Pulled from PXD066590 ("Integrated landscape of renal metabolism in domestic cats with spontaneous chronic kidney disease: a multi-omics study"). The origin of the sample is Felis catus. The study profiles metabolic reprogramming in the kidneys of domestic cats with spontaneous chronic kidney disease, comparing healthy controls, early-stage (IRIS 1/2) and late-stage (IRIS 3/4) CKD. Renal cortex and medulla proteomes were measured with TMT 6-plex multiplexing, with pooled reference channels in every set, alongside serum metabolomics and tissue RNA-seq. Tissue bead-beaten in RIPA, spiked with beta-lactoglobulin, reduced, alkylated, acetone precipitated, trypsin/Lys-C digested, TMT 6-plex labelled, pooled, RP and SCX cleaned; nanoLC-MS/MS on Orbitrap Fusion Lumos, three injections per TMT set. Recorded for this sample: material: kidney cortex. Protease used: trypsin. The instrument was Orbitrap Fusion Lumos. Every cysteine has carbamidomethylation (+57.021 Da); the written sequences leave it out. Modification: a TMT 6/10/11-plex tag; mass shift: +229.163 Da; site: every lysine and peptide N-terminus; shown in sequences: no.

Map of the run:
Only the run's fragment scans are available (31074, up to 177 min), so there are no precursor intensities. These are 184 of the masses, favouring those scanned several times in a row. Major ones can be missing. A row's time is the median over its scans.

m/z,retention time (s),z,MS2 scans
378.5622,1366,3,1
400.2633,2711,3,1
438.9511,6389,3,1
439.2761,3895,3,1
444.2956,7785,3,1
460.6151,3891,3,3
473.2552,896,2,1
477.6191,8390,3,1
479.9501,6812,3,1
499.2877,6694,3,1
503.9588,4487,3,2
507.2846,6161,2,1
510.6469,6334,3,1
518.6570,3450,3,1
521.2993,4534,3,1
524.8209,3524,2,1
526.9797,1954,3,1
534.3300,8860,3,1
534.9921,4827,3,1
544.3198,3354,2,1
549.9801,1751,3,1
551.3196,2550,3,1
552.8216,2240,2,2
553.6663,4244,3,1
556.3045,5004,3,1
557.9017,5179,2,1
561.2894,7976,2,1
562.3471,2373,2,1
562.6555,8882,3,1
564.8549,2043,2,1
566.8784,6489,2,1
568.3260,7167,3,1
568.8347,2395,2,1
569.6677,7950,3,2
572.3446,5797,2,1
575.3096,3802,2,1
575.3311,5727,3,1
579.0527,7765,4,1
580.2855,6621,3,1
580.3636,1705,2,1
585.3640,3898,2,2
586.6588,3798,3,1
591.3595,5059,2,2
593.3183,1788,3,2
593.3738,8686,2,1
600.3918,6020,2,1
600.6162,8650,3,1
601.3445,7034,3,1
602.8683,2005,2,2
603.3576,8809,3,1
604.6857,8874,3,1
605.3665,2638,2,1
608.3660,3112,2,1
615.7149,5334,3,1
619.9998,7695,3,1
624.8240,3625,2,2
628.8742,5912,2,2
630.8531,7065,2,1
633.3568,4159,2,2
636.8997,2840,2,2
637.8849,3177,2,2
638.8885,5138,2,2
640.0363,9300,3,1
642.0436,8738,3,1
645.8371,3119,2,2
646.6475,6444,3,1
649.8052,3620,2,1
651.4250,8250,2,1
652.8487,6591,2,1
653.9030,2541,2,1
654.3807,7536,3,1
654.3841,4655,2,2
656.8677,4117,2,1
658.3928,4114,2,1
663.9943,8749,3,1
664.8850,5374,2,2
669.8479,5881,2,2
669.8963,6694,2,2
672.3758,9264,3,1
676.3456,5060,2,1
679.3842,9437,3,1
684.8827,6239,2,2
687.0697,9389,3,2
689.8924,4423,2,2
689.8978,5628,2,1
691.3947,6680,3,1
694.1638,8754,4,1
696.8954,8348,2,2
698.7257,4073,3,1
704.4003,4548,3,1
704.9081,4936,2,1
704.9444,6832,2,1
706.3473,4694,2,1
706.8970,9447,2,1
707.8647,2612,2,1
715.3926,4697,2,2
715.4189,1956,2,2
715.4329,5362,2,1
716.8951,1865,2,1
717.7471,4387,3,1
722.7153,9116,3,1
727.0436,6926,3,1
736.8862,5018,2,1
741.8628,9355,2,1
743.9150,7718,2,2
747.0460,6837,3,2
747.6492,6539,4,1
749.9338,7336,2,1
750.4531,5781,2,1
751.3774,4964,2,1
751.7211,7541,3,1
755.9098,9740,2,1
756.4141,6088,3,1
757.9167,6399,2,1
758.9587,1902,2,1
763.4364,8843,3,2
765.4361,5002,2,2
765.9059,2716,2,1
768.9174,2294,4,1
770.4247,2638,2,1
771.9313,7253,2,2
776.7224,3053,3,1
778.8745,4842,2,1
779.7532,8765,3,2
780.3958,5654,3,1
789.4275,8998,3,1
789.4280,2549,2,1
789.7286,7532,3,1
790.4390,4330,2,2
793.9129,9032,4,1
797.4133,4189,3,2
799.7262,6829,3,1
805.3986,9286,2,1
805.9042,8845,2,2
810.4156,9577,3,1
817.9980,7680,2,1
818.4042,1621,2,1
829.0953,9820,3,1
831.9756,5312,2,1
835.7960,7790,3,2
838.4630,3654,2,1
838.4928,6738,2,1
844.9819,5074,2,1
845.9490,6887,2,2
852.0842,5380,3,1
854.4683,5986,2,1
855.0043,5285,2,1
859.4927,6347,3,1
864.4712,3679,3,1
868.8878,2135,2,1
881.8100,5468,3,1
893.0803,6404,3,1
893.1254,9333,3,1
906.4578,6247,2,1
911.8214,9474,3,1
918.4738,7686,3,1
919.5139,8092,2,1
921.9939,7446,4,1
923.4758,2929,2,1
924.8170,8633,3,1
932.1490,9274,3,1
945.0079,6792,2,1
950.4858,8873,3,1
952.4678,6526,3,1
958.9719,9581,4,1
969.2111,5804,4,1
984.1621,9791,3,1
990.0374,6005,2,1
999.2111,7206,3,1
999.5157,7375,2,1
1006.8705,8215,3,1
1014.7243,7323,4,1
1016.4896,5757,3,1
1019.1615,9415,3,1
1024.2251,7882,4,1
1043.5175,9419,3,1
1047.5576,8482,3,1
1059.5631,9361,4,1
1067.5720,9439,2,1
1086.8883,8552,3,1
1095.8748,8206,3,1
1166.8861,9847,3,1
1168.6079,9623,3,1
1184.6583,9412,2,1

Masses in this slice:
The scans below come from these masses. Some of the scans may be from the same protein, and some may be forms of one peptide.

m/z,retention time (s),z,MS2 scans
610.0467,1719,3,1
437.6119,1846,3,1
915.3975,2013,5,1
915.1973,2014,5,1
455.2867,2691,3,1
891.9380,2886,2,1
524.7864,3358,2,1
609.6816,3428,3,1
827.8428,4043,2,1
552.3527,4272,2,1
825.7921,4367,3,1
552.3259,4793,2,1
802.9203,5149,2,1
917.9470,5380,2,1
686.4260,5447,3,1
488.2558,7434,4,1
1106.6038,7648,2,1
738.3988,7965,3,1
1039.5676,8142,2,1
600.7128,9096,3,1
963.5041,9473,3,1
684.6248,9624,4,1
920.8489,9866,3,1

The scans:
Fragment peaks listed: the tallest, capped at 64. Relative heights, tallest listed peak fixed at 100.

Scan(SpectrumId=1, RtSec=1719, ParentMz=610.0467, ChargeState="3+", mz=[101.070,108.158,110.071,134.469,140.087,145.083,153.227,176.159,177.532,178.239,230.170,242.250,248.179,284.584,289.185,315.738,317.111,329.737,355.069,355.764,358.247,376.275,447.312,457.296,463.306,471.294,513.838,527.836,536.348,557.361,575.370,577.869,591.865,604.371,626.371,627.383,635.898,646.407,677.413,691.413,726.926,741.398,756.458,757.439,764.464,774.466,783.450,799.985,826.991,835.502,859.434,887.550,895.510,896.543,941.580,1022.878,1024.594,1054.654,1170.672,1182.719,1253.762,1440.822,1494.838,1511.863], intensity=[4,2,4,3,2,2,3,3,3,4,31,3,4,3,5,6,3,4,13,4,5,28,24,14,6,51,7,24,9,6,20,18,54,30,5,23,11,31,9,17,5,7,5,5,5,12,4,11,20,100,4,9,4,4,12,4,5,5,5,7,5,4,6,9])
Putative peptide: AKGPELQAQAK
Confidence in the match: 99%
From: Apolipoprotein A-II (APOA2, A0ABI7XX38)
Fragment matches: 101.070 (imm. Q) | 230.170 (cleaved tag) | 329.737 (b2^2) | 358.247 (b3^2) | 376.275 (y1) | 447.312 (y2) | 471.294 (b5^2) | 527.836 (b6^2) | 557.361 (y3-H2O) | 575.370 (y3) | 591.865 (b7^2) | 604.371 (parent-NH3^3) | 627.383 (b8^2) | 646.407 (y4) | 691.413 (b9^2) | 726.926 (b10^2) | 757.439 (y5-NH3) | 764.464 (y10^2) | 774.466 (y5) | 887.550 (y6) | 941.580 (b5) | 1170.672 (y9) | 1182.719 (b7) | 1253.762 (b8)

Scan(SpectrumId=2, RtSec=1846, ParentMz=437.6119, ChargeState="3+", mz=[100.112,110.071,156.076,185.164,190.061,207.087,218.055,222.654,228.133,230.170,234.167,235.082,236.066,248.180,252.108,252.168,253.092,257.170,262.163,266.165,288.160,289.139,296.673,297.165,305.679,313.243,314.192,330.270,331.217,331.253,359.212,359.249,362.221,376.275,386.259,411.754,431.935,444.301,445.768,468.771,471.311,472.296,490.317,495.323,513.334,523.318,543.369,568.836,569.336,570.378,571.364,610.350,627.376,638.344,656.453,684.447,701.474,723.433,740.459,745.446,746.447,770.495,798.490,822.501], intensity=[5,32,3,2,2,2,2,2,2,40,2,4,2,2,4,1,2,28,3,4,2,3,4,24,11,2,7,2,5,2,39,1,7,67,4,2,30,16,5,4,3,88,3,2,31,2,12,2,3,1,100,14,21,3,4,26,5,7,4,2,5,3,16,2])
Putative peptide: EIVINHK
Confidence in the match: 99%
From: EGF-like domain-containing protein (LRP2, A0ABI8A380)
Fragment matches: 110.071 (imm. H) | 228.133 (int IN) | 230.170 (cleaved tag) | 252.108 (int NH) | 257.170 (y2^2) | 305.679 (y3-NH3^2) | 314.192 (y3^2) | 331.217 (a1) | 359.212 (b1) | 359.249 (y1-NH3) | 362.221 (y4-NH3^2) | 376.275 (y1) | 411.754 (y5-NH3^2) | 431.935 (parent-NH3^3) | 444.301 (a2) | 472.296 (b2) | 495.323 (y2-H2O) | 513.334 (y2) | 543.369 (a3) | 571.364 (b3) | 610.350 (y3-NH3) | 627.376 (y3) | 656.453 (a4) | 684.447 (b4) | 723.433 (y4-NH3) | 740.459 (y4) | 770.495 (a5) | 798.490 (b5) | 822.501 (y5-NH3)

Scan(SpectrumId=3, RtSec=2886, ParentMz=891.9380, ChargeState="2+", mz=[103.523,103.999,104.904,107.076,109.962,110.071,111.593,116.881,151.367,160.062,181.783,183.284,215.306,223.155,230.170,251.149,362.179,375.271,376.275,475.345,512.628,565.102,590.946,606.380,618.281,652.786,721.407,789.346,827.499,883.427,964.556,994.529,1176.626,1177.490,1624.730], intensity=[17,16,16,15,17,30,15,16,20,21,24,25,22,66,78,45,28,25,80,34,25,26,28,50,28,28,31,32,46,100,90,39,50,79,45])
Putative peptide: CNNGNCIDMVK
Confidence in the match: 99%
From: EGF-like domain-containing protein (LRP2, A0ABI8A380)
Fragment matches: 230.170 (cleaved tag) | 376.275 (y1) | 475.345 (y2) | 606.380 (y3) | 618.281 (b3) | 721.407 (y4) | 789.346 (b5) | 883.427 (parent-NH3^2) | 994.529 (y6) | 1177.490 (b8)

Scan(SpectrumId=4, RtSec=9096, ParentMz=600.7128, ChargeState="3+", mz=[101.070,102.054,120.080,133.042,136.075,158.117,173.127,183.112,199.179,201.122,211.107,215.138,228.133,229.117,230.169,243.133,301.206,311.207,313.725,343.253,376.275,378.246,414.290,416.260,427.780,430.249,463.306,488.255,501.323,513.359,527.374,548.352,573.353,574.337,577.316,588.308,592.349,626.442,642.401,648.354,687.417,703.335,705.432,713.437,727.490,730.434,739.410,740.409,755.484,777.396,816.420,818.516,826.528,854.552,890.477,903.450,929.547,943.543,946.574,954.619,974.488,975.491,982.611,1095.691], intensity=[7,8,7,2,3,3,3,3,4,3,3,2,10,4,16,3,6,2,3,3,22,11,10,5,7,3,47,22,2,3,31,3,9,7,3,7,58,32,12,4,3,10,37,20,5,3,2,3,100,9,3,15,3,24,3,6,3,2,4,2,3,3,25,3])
Putative peptide: ALLVEVQLLESK
Confidence in the match: 99%
From: PCI domain-containing protein (PSMD11, A0ABI7XZ17)
Fragment matches: 101.070 (imm. Q) | 102.054 (imm. E) | 201.122 (int VE-CO) | 211.107 (int VE-H2O) | 215.138 (int LE-CO) | 228.133 (int VQ) | 229.117 (int VE) | 230.169 (cleaved tag) | 243.133 (int LE) | 301.206 (b1) | 376.275 (y1) | 414.290 (b2) | 463.306 (y2) | 527.374 (b3) | 574.337 (y3-H2O) | 592.349 (y3) | 626.442 (b4) | 687.417 (y4-H2O) | 705.432 (y4) | 727.490 (a5) | 755.484 (b5) | 818.516 (y5) | 854.552 (b6) | 929.547 (y6-NH3) | 946.574 (y6) | 954.619 (a7) | 982.611 (b7) | 1095.691 (b8)

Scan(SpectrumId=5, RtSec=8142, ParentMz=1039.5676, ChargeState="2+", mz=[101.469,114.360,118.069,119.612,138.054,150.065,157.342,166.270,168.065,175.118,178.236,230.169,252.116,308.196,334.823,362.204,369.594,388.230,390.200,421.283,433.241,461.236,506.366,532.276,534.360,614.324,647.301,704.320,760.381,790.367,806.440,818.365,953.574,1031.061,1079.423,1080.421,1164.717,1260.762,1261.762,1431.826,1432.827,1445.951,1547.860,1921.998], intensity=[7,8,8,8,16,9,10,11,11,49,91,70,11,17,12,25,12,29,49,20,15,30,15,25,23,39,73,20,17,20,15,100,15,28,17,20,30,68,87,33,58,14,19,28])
Putative peptide: CAADGNPPLLLLPENVR
Confidence in the match: 99%
From: EGF-like domain-containing protein (LRP2, A0ABI8A380)
Fragment matches: 175.118 (y1) | 230.169 (cleaved tag) | 308.196 (int PPL) | 362.204 (a1) | 388.230 (y3) | 390.200 (b1) | 421.283 (int PPLL) | 433.241 (a2) | 461.236 (b2) | 532.276 (b3) | 534.360 (int PPLLL) | 614.324 (y5) | 647.301 (b4) | 704.320 (b5) | 790.367 (a6) | 818.365 (b6) | 953.574 (y8) | 1260.762 (y11) | 1261.762 (y11 iso1) | 1431.826 (y13)

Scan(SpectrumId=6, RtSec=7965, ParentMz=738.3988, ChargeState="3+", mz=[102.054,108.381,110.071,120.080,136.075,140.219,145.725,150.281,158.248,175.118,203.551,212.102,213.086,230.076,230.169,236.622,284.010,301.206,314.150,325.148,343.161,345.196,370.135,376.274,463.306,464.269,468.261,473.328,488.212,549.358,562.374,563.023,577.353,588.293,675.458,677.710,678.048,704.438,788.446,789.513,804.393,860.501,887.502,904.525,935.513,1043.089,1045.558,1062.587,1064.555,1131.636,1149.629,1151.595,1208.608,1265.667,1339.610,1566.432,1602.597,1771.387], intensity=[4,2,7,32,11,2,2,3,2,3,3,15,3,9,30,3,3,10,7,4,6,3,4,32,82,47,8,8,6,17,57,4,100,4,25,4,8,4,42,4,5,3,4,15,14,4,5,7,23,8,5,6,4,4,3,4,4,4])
Putative peptide: AYIPNFESGTN[+0.9840]NLVSK
Confidence in the match: 80%
Other possibilities: AYIPNFESGTNN[+0.9840]LVSK (prob. 20%)
From: EGF-like domain-containing protein (LRP2, A0ABI8A380)
Fragment matches (best match): 102.054 (imm. E) | 120.080 (imm. F) | 136.075 (imm. Y) | 212.102 (int PN) | 230.076 (int N[+0.9840]N) | 230.169 (cleaved tag) | 301.206 (b1) | 343.161 (int N[+0.9840]NL) | 376.274 (y1) | 463.306 (y2) | 464.269 (b2) | 488.212 (int PNFE) | 549.358 (a3) | 562.374 (y3) | 577.353 (b3) | 675.458 (y4) | 788.446 (b5) | 887.502 (y6-NH3) | 904.525 (y6) | 935.513 (b6) | 1045.558 (y8-NH3) | 1062.587 (y8) | 1064.555 (b7) | 1149.629 (y9) | 1151.595 (b8) | 1208.608 (b9)

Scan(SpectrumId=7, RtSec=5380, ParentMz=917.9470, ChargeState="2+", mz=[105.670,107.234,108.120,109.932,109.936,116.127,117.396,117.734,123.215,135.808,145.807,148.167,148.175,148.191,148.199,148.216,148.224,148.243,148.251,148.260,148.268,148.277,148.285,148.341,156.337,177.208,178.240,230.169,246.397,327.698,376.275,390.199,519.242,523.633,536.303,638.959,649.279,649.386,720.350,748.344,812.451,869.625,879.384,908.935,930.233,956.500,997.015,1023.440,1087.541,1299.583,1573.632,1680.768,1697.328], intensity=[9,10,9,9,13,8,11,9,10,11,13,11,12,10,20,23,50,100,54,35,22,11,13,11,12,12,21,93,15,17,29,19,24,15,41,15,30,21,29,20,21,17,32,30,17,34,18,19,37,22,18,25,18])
Putative peptide: CENVM[+15.9949]GSYICK
Confidence in the match: 99%
From: EGF-like domain-containing protein (LRP2, A0ABI8A380)
Fragment matches: 230.169 (cleaved tag) | 376.275 (y1) | 390.199 (b1) | 519.242 (b2) | 536.303 (y2) | 649.386 (y3) | 812.451 (y4) | 879.384 (b5) | 908.935 (parent-H2O^2) | 956.500 (y6) | 1023.440 (b7) | 1299.583 (b9)

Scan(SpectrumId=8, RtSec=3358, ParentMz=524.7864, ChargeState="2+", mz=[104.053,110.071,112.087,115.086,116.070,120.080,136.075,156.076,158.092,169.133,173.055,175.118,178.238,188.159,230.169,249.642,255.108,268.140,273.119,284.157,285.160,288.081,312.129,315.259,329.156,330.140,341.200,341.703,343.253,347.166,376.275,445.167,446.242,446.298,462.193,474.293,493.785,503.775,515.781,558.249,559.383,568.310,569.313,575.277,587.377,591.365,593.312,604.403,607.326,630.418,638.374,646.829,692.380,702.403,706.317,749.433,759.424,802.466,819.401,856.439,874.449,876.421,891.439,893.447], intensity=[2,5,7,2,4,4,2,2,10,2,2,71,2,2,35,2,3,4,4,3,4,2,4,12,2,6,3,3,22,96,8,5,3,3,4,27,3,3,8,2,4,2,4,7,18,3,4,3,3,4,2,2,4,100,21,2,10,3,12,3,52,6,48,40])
Putative peptide: LMLDGDR
Confidence in the match: 99%
From: Plastin-3 (PLS3, A0ABI7VY50)
Fragment matches: 104.053 (imm. M) | 112.087 (imm. R-NH3) | 158.092 (y1-NH3) | 173.055 (int DG) | 175.118 (y1) | 230.169 (cleaved tag) | 273.119 (y2-NH3) | 288.081 (int DGD) | 315.259 (a1) | 329.156 (y3-H2O) | 330.140 (y3-NH3) | 343.253 (b1) | 347.166 (y3) | 445.167 (y4-NH3) | 446.298 (a2) | 462.193 (y4) | 474.293 (b2) | 515.781 (parent-H2O^2) | 558.249 (y5-NH3) | 559.383 (a3) | 575.277 (y5) | 587.377 (b3) | 702.403 (b4) | 706.317 (y6) | 759.424 (b5) | 856.439 (b6-H2O) | 874.449 (b6)

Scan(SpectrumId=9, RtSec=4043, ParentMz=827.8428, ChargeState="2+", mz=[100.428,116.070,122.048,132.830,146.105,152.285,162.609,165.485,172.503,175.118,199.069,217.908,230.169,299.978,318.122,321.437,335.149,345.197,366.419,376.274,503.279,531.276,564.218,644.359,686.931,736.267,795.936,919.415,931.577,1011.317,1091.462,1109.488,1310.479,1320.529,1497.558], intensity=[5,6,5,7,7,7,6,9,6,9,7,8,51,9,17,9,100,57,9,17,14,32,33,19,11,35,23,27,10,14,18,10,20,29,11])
Putative peptide: DWLCDGDNDCR
Confidence in the match: 99%
From: EGF-like domain-containing protein (LRP2, A0ABI8A380)
Fragment matches: 175.118 (y1) | 230.169 (cleaved tag) | 318.122 (y2-NH3) | 335.149 (y2) | 345.197 (b1) | 503.279 (a2) | 531.276 (b2) | 564.218 (y4) | 644.359 (b3) | 736.267 (y6) | 919.415 (b5) | 1011.317 (y8) | 1091.462 (b7) | 1310.479 (y10) | 1320.529 (b9)

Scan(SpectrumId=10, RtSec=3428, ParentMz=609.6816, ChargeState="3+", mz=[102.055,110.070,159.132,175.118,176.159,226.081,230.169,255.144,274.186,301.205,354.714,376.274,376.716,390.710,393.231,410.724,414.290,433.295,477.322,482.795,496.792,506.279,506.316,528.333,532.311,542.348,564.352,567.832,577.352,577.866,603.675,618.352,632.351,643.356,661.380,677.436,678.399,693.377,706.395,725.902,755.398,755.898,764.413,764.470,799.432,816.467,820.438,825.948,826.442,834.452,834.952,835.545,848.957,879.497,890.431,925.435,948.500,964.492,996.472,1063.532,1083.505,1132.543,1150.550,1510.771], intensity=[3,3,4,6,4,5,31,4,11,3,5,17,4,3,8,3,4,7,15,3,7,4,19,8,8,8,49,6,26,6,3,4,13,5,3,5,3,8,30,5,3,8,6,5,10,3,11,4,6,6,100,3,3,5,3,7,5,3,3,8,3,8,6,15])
Putative peptide: FEKEAAEMGK
Confidence in the match: 99%
From: Elongation factor 1-alpha 1 (EEF1A1, Q66RN5)
Fragment matches: 102.055 (imm. E) | 230.169 (cleaved tag) | 376.274 (y1) | 433.295 (y2) | 496.792 (b4^2) | 506.279 (b2) | 532.311 (b5^2) | 567.832 (b6^2) | 603.675 (parent-H2O^3) | 632.351 (b7^2) | 661.380 (y8^2) | 693.377 (y4) | 725.902 (y9^2) | 764.413 (y5) | 835.545 (a3) | 964.492 (y7)

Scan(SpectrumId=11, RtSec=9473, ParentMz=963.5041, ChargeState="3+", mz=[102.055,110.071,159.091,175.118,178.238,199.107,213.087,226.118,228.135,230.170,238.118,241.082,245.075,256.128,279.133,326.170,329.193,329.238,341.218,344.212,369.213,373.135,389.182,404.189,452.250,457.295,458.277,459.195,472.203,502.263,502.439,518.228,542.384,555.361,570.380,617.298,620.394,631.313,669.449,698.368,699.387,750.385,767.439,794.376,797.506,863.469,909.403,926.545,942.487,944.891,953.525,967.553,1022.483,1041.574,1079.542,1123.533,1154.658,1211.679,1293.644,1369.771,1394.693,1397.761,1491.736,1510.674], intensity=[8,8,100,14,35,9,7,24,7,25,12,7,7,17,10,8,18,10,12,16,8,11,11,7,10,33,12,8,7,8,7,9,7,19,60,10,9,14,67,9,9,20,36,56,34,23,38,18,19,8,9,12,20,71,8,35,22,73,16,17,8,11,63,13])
Putative peptide: NILVQEDLGWPTGLTIDYLNNDR
Confidence in the match: 99%
From: EGF-like domain-containing protein (LRP2, A0ABI8A380)
Fragment matches: 102.055 (imm. E) | 159.091 (imm. W) | 175.118 (y1) | 199.107 (int PT) | 228.135 (int VQ) | 230.170 (cleaved tag) | 238.118 (int PTG-H2O) | 245.075 (int ED) | 256.128 (int PTG) | 341.218 (int LVQ) | 344.212 (b1) | 369.213 (int PTGL) | 373.135 (int QED) | 389.182 (y6-NH3^2) | 404.189 (y3) | 457.295 (b2) | 472.203 (int VQED) | 518.228 (y4) | 542.384 (a3) | 570.380 (b3) | 631.313 (y5) | 669.449 (b4) | 794.376 (y6) | 797.506 (b5) | 909.403 (y7) | 926.545 (b6) | 1022.483 (y8) | 1041.574 (b7) | 1123.533 (y9) | 1154.658 (b8) | 1211.679 (b9) | 1293.644 (y11) | 1369.771 (a10) | 1394.693 (y12) | 1397.761 (b10) | 1491.736 (y13)

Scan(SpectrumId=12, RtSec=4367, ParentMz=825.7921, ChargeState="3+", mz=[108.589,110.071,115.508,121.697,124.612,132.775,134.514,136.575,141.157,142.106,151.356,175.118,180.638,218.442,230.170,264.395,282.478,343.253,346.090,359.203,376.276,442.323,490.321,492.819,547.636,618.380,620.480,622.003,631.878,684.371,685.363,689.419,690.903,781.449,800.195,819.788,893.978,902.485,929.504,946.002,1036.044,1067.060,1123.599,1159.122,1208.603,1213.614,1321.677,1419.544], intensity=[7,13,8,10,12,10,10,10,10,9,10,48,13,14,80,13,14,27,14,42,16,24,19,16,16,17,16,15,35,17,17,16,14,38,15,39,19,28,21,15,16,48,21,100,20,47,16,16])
Putative peptide: IFQASKEPNSNESPTVIR
Confidence in the match: 90%
From: EGF-like domain-containing protein (LRP2, A0ABI8A380)
Fragment matches: 175.118 (y1) | 230.170 (cleaved tag) | 343.253 (b1) | 490.321 (b2) | 618.380 (b3) | 631.878 (b7^2) | 689.419 (b4) | 819.788 (parent-H2O^3) | 893.978 (y14^2) | 902.485 (b12^2) | 929.504 (y15^2) | 946.002 (b13^2) | 1036.044 (b15-H2O^2) | 1067.060 (y17^2) | 1213.614 (y11)

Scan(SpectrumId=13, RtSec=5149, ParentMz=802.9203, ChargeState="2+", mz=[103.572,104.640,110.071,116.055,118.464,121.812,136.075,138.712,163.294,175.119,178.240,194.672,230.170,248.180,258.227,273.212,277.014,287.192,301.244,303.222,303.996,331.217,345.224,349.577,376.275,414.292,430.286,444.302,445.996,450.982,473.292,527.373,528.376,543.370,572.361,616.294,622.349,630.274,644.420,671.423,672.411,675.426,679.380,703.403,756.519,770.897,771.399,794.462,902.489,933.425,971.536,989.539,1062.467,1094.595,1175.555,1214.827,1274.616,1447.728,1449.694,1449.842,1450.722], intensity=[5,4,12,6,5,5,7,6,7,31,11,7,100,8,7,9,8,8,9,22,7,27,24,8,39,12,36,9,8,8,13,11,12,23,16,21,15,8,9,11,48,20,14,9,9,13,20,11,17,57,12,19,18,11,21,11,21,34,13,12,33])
Putative peptide: TVIEPMACEGLR
Confidence in the match: 99%
From: Calcium-transporting ATPase (ATP2B4, A0ABI7YRU4)
Fragment matches: 175.119 (y1) | 230.170 (cleaved tag) | 303.222 (a1) | 331.217 (b1) | 345.224 (y3) | 430.286 (b2) | 543.370 (b3) | 644.420 (a4) | 672.411 (b4) | 933.425 (y8) | 971.536 (b7) | 1062.467 (y9) | 1175.555 (y10) | 1274.616 (y11)

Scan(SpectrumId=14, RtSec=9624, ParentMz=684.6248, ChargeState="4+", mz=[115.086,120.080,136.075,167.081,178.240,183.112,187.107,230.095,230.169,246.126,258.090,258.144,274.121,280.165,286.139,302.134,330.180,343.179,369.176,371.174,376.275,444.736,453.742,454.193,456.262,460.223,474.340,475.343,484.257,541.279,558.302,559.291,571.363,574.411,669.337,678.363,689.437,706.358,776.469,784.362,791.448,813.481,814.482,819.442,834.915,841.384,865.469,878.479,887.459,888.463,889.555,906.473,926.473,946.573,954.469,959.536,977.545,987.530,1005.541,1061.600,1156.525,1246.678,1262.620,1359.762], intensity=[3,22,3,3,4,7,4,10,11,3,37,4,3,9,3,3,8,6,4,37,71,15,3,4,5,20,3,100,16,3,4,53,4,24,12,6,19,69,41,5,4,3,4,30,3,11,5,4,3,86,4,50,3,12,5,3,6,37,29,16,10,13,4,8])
Putative peptide: DDVFLSVPCILGQN[+0.9840]GISDVVK via the M+1 peak
Confidence in the match: 90%
From: L-lactate dehydrogenase (LDHA, A0ABI7YCM0)
Fragment matches: 120.080 (imm. F) | 187.107 (int SV) | 230.095 (int PC-CO) | 230.169 (cleaved tag) | 246.126 (int CI-CO) | 258.090 (int PC) | 258.144 (int GIS) | 274.121 (int CI) | 286.139 (int N[+0.9840]GI) | 302.134 (int SDV) | 371.174 (int PCI) | 376.275 (y1) | 460.223 (b2) | 475.343 (y2) | 484.257 (int PCIL) | 541.279 (b3-H2O) | 559.291 (b3) | 574.411 (y3) | 669.337 (int PCILGQ) | 678.363 (a4) | 689.437 (y4) | 706.358 (b4) | 776.469 (y5) | 791.448 (a5) | 819.442 (b5) | 865.469 (y14^2) | 878.479 (a6) | 888.463 (b6-H2O) | 889.555 (y6) | 906.473 (b6) | 946.573 (y7) | 977.545 (a7) | 987.530 (b7-H2O) | 1005.541 (b7) | 1061.600 (y8) | 1246.678 (y10) | 1262.620 (b9) | 1359.762 (y11)

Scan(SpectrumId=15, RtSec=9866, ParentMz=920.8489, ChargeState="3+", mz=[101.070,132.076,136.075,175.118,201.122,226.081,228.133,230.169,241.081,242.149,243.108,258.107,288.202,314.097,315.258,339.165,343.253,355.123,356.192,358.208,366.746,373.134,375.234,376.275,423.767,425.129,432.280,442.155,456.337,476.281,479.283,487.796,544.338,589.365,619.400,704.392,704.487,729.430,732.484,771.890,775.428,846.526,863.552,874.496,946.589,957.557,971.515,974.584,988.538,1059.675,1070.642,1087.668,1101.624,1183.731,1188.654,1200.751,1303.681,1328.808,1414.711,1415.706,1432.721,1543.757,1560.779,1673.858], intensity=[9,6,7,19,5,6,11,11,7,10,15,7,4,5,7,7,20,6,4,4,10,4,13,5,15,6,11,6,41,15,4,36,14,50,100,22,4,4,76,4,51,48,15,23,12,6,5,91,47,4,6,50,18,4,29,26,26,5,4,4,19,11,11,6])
Putative peptide: IIYLNQLLQEDSLNVADLTSLR
Confidence in the match: 99%
From: Proteasome activator complex subunit 2 (PSME2, A0ABI7ZZT3)
Fragment matches: 101.070 (imm. Q) | 136.075 (imm. Y) | 175.118 (y1) | 201.122 (int SL) | 228.133 (int LN) | 230.169 (cleaved tag) | 242.149 (int QL) | 243.108 (int NQ) | 258.107 (int QE) | 288.202 (y2) | 315.258 (a1) | 343.253 (b1) | 355.123 (int QED-H2O) | 356.192 (int LNQ) | 358.208 (y3-NH3) | 373.134 (int QED) | 375.234 (y3) | 456.337 (b2) | 476.281 (y4) | 589.365 (y5) | 619.400 (b3) | 704.392 (y6) | 704.487 (a4) | 732.484 (b4) | 771.890 (y14-H2O^2) | 775.428 (y7) | 846.526 (b5) | 874.496 (y8) | 946.589 (a6) | 957.557 (b6-NH3) | 971.515 (y9-NH3) | 974.584 (b6) | 988.538 (y9) | 1059.675 (a7) | 1070.642 (b7-NH3) | 1087.668 (b7) | 1101.624 (y10) | 1183.731 (b8-NH3) | 1188.654 (y11) | 1200.751 (b8) | 1303.681 (y12) | 1328.808 (b9) | 1414.711 (y13-H2O) | 1415.706 (y13-NH3) | 1432.721 (y13) | 1543.757 (y14-NH3) | 1560.779 (y14) | 1673.858 (y15)

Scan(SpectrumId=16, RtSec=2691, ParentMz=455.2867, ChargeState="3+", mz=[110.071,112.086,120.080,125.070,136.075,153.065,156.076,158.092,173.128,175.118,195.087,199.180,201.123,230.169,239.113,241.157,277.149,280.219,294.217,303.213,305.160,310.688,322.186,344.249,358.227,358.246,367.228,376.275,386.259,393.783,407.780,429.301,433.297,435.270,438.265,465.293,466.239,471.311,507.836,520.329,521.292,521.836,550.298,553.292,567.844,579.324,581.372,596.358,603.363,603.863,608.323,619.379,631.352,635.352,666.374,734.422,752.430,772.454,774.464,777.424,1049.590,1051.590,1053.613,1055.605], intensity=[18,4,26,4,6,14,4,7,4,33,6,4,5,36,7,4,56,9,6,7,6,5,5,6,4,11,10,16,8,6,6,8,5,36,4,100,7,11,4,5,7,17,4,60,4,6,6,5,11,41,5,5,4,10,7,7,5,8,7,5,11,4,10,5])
Putative peptide: KQVDIFR
Confidence in the match: 99%
From: Proteasome activator complex subunit 2 (PSME2, A0ABI7ZZT3)
Fragment matches: 112.086 (imm. R-NH3) | 120.080 (imm. F) | 158.092 (y1-NH3) | 175.118 (y1) | 230.169 (cleaved tag) | 294.217 (b1^2) | 305.160 (y2-NH3) | 322.186 (y2) | 358.246 (b2^2) | 407.780 (b3^2) | 435.270 (y3) | 465.293 (b4^2) | 521.836 (b5^2) | 550.298 (y4) | 631.352 (y5-H2O) | 777.424 (y6)

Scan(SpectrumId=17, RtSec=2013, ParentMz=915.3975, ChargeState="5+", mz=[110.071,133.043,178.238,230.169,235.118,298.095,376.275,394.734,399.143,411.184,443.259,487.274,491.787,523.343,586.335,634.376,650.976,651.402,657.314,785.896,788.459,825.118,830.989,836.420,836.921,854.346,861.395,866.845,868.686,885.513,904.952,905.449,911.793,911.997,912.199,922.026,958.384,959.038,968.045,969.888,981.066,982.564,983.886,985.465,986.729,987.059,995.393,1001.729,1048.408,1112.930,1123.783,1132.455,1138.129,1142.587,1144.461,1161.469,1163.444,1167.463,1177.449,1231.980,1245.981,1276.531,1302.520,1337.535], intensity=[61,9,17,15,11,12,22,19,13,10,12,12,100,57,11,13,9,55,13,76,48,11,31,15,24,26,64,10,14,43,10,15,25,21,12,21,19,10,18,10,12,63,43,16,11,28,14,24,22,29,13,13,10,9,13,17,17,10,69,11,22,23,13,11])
Putative peptide: QEVCDGENDCRDGSDEEEHLCHTPETTCPPHQFK via the M+1 peak
Confidence in the match: 98%
From: EGF-like domain-containing protein (LRP2, A0ABI8A380)
Fragment matches: 110.071 (imm. H) | 133.043 (imm. C(cam)) | 230.169 (cleaved tag) | 235.118 (int PH) | 298.095 (int CH) | 376.275 (y1) | 394.734 (y4^2) | 399.143 (int CHT) | 443.259 (y5^2) | 487.274 (b2) | 491.787 (y6^2) | 523.343 (y2) | 586.335 (b3) | 634.376 (y3-NH3) | 651.402 (y3) | 785.896 (y11^2) | 788.459 (y4) | 830.989 (b19^3) | 836.420 (y12^2) | 836.921 (y12^2 iso1) | 854.346 (b12^2) | 861.395 (b5) | 868.686 (b20^3) | 885.513 (y5) | 904.952 (y13^2) | 905.449 (y13^2 iso1) | 911.793 (parent-NH3^5) | 911.997 (parent-NH3^5 iso1) | 912.199 (parent-NH3^5 iso2) | 922.026 (b21^3) | 982.564 (y6) | 983.886 (b15^2) | 1048.408 (b16^2) | 1112.930 (b17^2) | 1142.587 (y7) | 1177.449 (b18^2) | 1245.981 (b19^2) | 1276.531 (b9) | 1302.520 (b20^2)

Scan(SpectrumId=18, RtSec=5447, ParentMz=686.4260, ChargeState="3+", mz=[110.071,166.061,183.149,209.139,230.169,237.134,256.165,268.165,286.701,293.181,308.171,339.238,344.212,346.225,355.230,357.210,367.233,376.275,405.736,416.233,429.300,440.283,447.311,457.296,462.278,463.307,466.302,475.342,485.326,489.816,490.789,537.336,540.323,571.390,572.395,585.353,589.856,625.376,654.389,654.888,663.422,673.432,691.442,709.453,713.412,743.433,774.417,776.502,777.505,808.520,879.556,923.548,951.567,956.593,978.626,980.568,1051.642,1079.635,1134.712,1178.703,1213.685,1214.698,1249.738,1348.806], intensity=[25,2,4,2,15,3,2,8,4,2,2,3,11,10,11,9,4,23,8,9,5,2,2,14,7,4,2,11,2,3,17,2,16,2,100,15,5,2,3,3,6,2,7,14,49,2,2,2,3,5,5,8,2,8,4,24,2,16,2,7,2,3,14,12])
Putative peptide: NIQQPLGVVAVHPVK
Confidence in the match: 99%
From: EGF-like domain-containing protein (LRP2, A0ABI8A380)
Fragment matches: 110.071 (imm. H) | 209.139 (int VH-CO) | 230.169 (cleaved tag) | 237.134 (int VH) | 256.165 (int GVV) | 268.165 (int PLG) | 286.701 (y3^2) | 308.171 (int AVH) | 344.212 (b1) | 355.230 (y4^2) | 367.233 (int PLGV) | 376.275 (y1) | 429.300 (a2) | 440.283 (y6^2) | 457.296 (b2) | 466.302 (int PLGVV) | 475.342 (y2) | 489.816 (y7^2) | 537.336 (int PLGVVA) | 572.395 (y3) | 585.353 (b3) | 691.442 (y4-H2O) | 709.453 (y4) | 713.412 (b4) | 743.433 (b12^2) | 808.520 (y5) | 879.556 (y6) | 923.548 (b6) | 978.626 (y7) | 980.568 (b7) | 1051.642 (a8) | 1079.635 (b8) | 1134.712 (y9) | 1178.703 (b9) | 1249.738 (b10) | 1348.806 (b11)

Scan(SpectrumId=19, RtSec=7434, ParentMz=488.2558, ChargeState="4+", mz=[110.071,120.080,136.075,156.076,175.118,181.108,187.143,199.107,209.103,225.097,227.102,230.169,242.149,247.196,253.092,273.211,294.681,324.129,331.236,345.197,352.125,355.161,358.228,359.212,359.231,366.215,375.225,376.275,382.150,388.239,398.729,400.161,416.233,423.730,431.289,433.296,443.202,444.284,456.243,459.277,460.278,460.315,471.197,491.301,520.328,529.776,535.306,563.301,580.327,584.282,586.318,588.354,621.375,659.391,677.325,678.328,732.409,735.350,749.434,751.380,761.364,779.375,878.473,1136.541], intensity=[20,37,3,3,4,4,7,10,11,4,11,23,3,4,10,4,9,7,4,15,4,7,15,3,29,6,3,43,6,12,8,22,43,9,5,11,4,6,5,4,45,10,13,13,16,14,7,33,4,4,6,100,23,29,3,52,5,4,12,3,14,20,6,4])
Putative peptide: DAFDTLFDHAPDK
Confidence in the match: 99%
From: Parvin alpha (PARVA, A0ABI7XCZ2)
Fragment matches: 110.071 (imm. H) | 120.080 (imm. F) | 181.108 (int HA-CO) | 209.103 (int HA) | 225.097 (int DH-CO) | 230.169 (cleaved tag) | 253.092 (int DH) | 294.681 (y3^2) | 324.129 (int DHA) | 345.197 (b1) | 376.275 (y1) | 388.239 (a2) | 398.729 (y5^2) | 400.161 (int FDH) | 416.233 (b2) | 456.243 (y6^2) | 471.197 (int FDHA) | 491.301 (y2) | 529.776 (y7^2) | 535.306 (a3) | 563.301 (b3) | 586.318 (y8^2) | 588.354 (y3) | 659.391 (y4) | 678.328 (b4) | 751.380 (a5) | 761.364 (b5-H2O) | 779.375 (b5) | 1136.541 (b8-H2O)

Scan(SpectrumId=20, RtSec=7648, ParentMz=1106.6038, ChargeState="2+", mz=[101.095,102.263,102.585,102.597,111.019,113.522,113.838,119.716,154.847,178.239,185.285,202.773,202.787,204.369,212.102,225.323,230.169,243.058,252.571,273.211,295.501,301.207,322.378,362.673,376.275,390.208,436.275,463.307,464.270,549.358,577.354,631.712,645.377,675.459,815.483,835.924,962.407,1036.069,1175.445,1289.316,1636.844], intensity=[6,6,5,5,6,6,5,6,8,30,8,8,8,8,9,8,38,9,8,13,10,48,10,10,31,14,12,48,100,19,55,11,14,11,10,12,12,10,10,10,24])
Putative peptide: AYIPNFESGTNNLVSK
Confidence in the match: 90%
From: EGF-like domain-containing protein (LRP2, A0ABI8A380)
Fragment matches: 212.102 (int PN) | 230.169 (cleaved tag) | 273.211 (a1) | 301.207 (b1) | 376.275 (y1) | 436.275 (a2) | 463.307 (y2) | 464.270 (b2) | 549.358 (a3) | 577.354 (b3) | 675.459 (y4)

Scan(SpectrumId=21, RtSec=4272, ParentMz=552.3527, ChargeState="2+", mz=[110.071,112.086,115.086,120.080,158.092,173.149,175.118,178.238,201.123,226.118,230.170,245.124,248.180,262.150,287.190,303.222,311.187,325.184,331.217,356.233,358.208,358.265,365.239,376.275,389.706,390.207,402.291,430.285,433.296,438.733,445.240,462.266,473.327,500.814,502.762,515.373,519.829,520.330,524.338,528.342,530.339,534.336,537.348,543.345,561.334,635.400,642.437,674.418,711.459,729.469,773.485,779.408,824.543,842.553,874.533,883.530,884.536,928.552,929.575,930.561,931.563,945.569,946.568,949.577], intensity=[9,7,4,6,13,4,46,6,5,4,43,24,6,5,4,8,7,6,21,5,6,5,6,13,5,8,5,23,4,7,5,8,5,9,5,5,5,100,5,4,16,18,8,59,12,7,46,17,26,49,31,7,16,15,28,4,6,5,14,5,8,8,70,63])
Putative peptide: TVLVSLSR
Confidence in the match: 99%
From: EGF-like domain-containing protein (LRP2, A0ABI8A380)
Fragment matches: 112.086 (imm. R-NH3) | 158.092 (y1-NH3) | 175.118 (y1) | 201.123 (int SL) | 230.170 (cleaved tag) | 245.124 (y2-NH3) | 262.150 (y2) | 303.222 (a1) | 331.217 (b1) | 358.208 (y3-NH3) | 402.291 (a2) | 430.285 (b2) | 445.240 (y4-NH3) | 462.266 (y4) | 515.373 (a3) | 543.345 (parent-H2O^2) | 561.334 (y5) | 642.437 (b4) | 674.418 (y6) | 711.459 (b5-H2O) | 729.469 (b5) | 773.485 (y7) | 824.543 (b6-H2O) | 842.553 (b6)

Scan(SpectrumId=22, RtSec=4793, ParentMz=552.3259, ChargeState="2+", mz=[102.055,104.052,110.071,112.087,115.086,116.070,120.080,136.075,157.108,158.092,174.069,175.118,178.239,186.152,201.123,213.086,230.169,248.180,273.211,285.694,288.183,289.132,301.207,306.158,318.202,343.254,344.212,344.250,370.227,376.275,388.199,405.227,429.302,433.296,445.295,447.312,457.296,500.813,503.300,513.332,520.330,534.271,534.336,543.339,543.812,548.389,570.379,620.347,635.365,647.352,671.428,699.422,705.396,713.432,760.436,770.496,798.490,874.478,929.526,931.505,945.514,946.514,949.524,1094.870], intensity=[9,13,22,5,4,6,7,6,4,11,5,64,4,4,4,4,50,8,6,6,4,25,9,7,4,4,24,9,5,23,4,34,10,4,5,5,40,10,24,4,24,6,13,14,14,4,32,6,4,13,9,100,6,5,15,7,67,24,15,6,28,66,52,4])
Putative peptide: NLIEVMR
Confidence in the match: 99%
From: POTRA domain-containing protein (SAMM50, A0ABI7YF38)
Fragment matches: 102.055 (imm. E) | 104.052 (imm. M) | 112.087 (imm. R-NH3) | 157.108 (y1-H2O) | 158.092 (y1-NH3) | 175.118 (y1) | 230.169 (cleaved tag) | 289.132 (y2-NH3) | 306.158 (y2) | 344.212 (b1) | 388.199 (y3-NH3) | 405.227 (y3) | 429.302 (a2) | 457.296 (b2) | 534.271 (y4) | 543.812 (parent-NH3^2) | 570.379 (b3) | 647.352 (y5) | 671.428 (a4) | 699.422 (b4) | 760.436 (y6) | 770.496 (a5) | 798.490 (b5) | 929.526 (b6)

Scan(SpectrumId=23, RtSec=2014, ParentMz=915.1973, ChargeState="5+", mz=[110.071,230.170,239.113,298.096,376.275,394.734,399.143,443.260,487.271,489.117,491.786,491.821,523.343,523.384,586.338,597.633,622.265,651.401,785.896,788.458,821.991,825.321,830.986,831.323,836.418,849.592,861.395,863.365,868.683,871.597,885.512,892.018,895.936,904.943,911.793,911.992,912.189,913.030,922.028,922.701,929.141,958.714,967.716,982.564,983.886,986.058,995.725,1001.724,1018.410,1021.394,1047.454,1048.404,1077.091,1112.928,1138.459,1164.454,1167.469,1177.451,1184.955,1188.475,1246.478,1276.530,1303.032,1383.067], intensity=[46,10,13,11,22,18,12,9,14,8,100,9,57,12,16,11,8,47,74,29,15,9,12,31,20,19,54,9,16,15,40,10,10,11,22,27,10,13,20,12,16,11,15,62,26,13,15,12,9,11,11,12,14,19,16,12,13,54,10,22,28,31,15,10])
Putative peptide: QEVCDGENDCRDGSDEEEHLCHTPETTCPPHQFK
Confidence in the match: 99%
From: EGF-like domain-containing protein (LRP2, A0ABI8A380)
Fragment matches: 110.071 (imm. H) | 230.170 (cleaved tag) | 239.113 (int HT) | 298.096 (int CH) | 376.275 (y1) | 394.734 (y4^2) | 399.143 (int CHT) | 443.260 (y5^2) | 487.271 (b2) | 491.786 (y6^2) | 523.343 (y2) | 586.338 (b3) | 651.401 (y3) | 785.896 (y11^2) | 788.458 (y4) | 830.986 (b19^3) | 831.323 (b19^3 iso1) | 836.418 (y12^2) | 861.395 (b5) | 868.683 (b20^3) | 885.512 (y5) | 895.936 (y13-H2O^2) | 904.943 (y13^2) | 911.793 (parent-NH3^5) | 911.992 (parent-NH3^5 iso1) | 912.189 (parent-NH3^5 iso2) | 922.028 (b21^3) | 967.716 (b22^3) | 982.564 (y6) | 983.886 (b15^2) | 1047.454 (b7) | 1048.404 (b16^2) | 1112.928 (b17^2) | 1177.451 (b18^2) | 1276.530 (b9)

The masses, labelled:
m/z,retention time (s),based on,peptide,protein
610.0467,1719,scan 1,AKGPELQAQAK,APOA2
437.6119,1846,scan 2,EIVINHK,LRP2
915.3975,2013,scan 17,QEVCDGENDCRDGSDEEEHLCHTPETTCPPHQFK via the M+1 peak,LRP2
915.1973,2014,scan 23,QEVCDGENDCRDGSDEEEHLCHTPETTCPPHQFK,LRP2
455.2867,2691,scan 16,KQVDIFR,PSME2
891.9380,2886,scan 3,CNNGNCIDMVK,LRP2
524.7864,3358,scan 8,LMLDGDR,PLS3
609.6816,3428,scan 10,FEKEAAEMGK,EEF1A1
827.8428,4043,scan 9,DWLCDGDNDCR,LRP2
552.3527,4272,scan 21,TVLVSLSR,LRP2
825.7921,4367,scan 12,IFQASKEPNSNESPTVIR,LRP2
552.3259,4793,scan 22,NLIEVMR,SAMM50
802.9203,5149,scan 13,TVIEPMACEGLR,ATP2B4
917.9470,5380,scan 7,CENVM[+15.9949]GSYICK,LRP2
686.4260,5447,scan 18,NIQQPLGVVAVHPVK,LRP2
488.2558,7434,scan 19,DAFDTLFDHAPDK,PARVA
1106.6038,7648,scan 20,AYIPNFESGTNNLVSK,LRP2
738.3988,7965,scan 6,AYIPNFESGTN[+0.9840]NLVSK (site uncertain),LRP2
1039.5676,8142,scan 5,CAADGNPPLLLLPENVR,LRP2
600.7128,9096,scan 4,ALLVEVQLLESK,PSMD11
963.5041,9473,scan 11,NILVQEDLGWPTGLTIDYLNNDR,LRP2
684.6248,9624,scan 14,DDVFLSVPCILGQN[+0.9840]GISDVVK via the M+1 peak,LDHA
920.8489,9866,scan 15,IIYLNQLLQEDSLNVADLTSLR,PSME2

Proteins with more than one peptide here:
- Scans 2, 3, 5, 6, 7, 9, 11, 12, 17, 18, 20, 21 and 23: 11 peptides of EGF-like domain-containing protein (LRP2, A0ABI8A380). These scans cover residues 1285-1295, 1685-1699, 1815-1822, 2301-2318, 3048-3092, 3167-3177, 3262-3268, 4045-4061, 4116-4131 and 4219-4241 of its 4651 residues.
- Scans 15 and 16: 2 peptides of Proteasome activator complex subunit 2 (PSME2, A0ABI7ZZT3). These scans cover residues 15-21 and 40-61 of its 253 residues.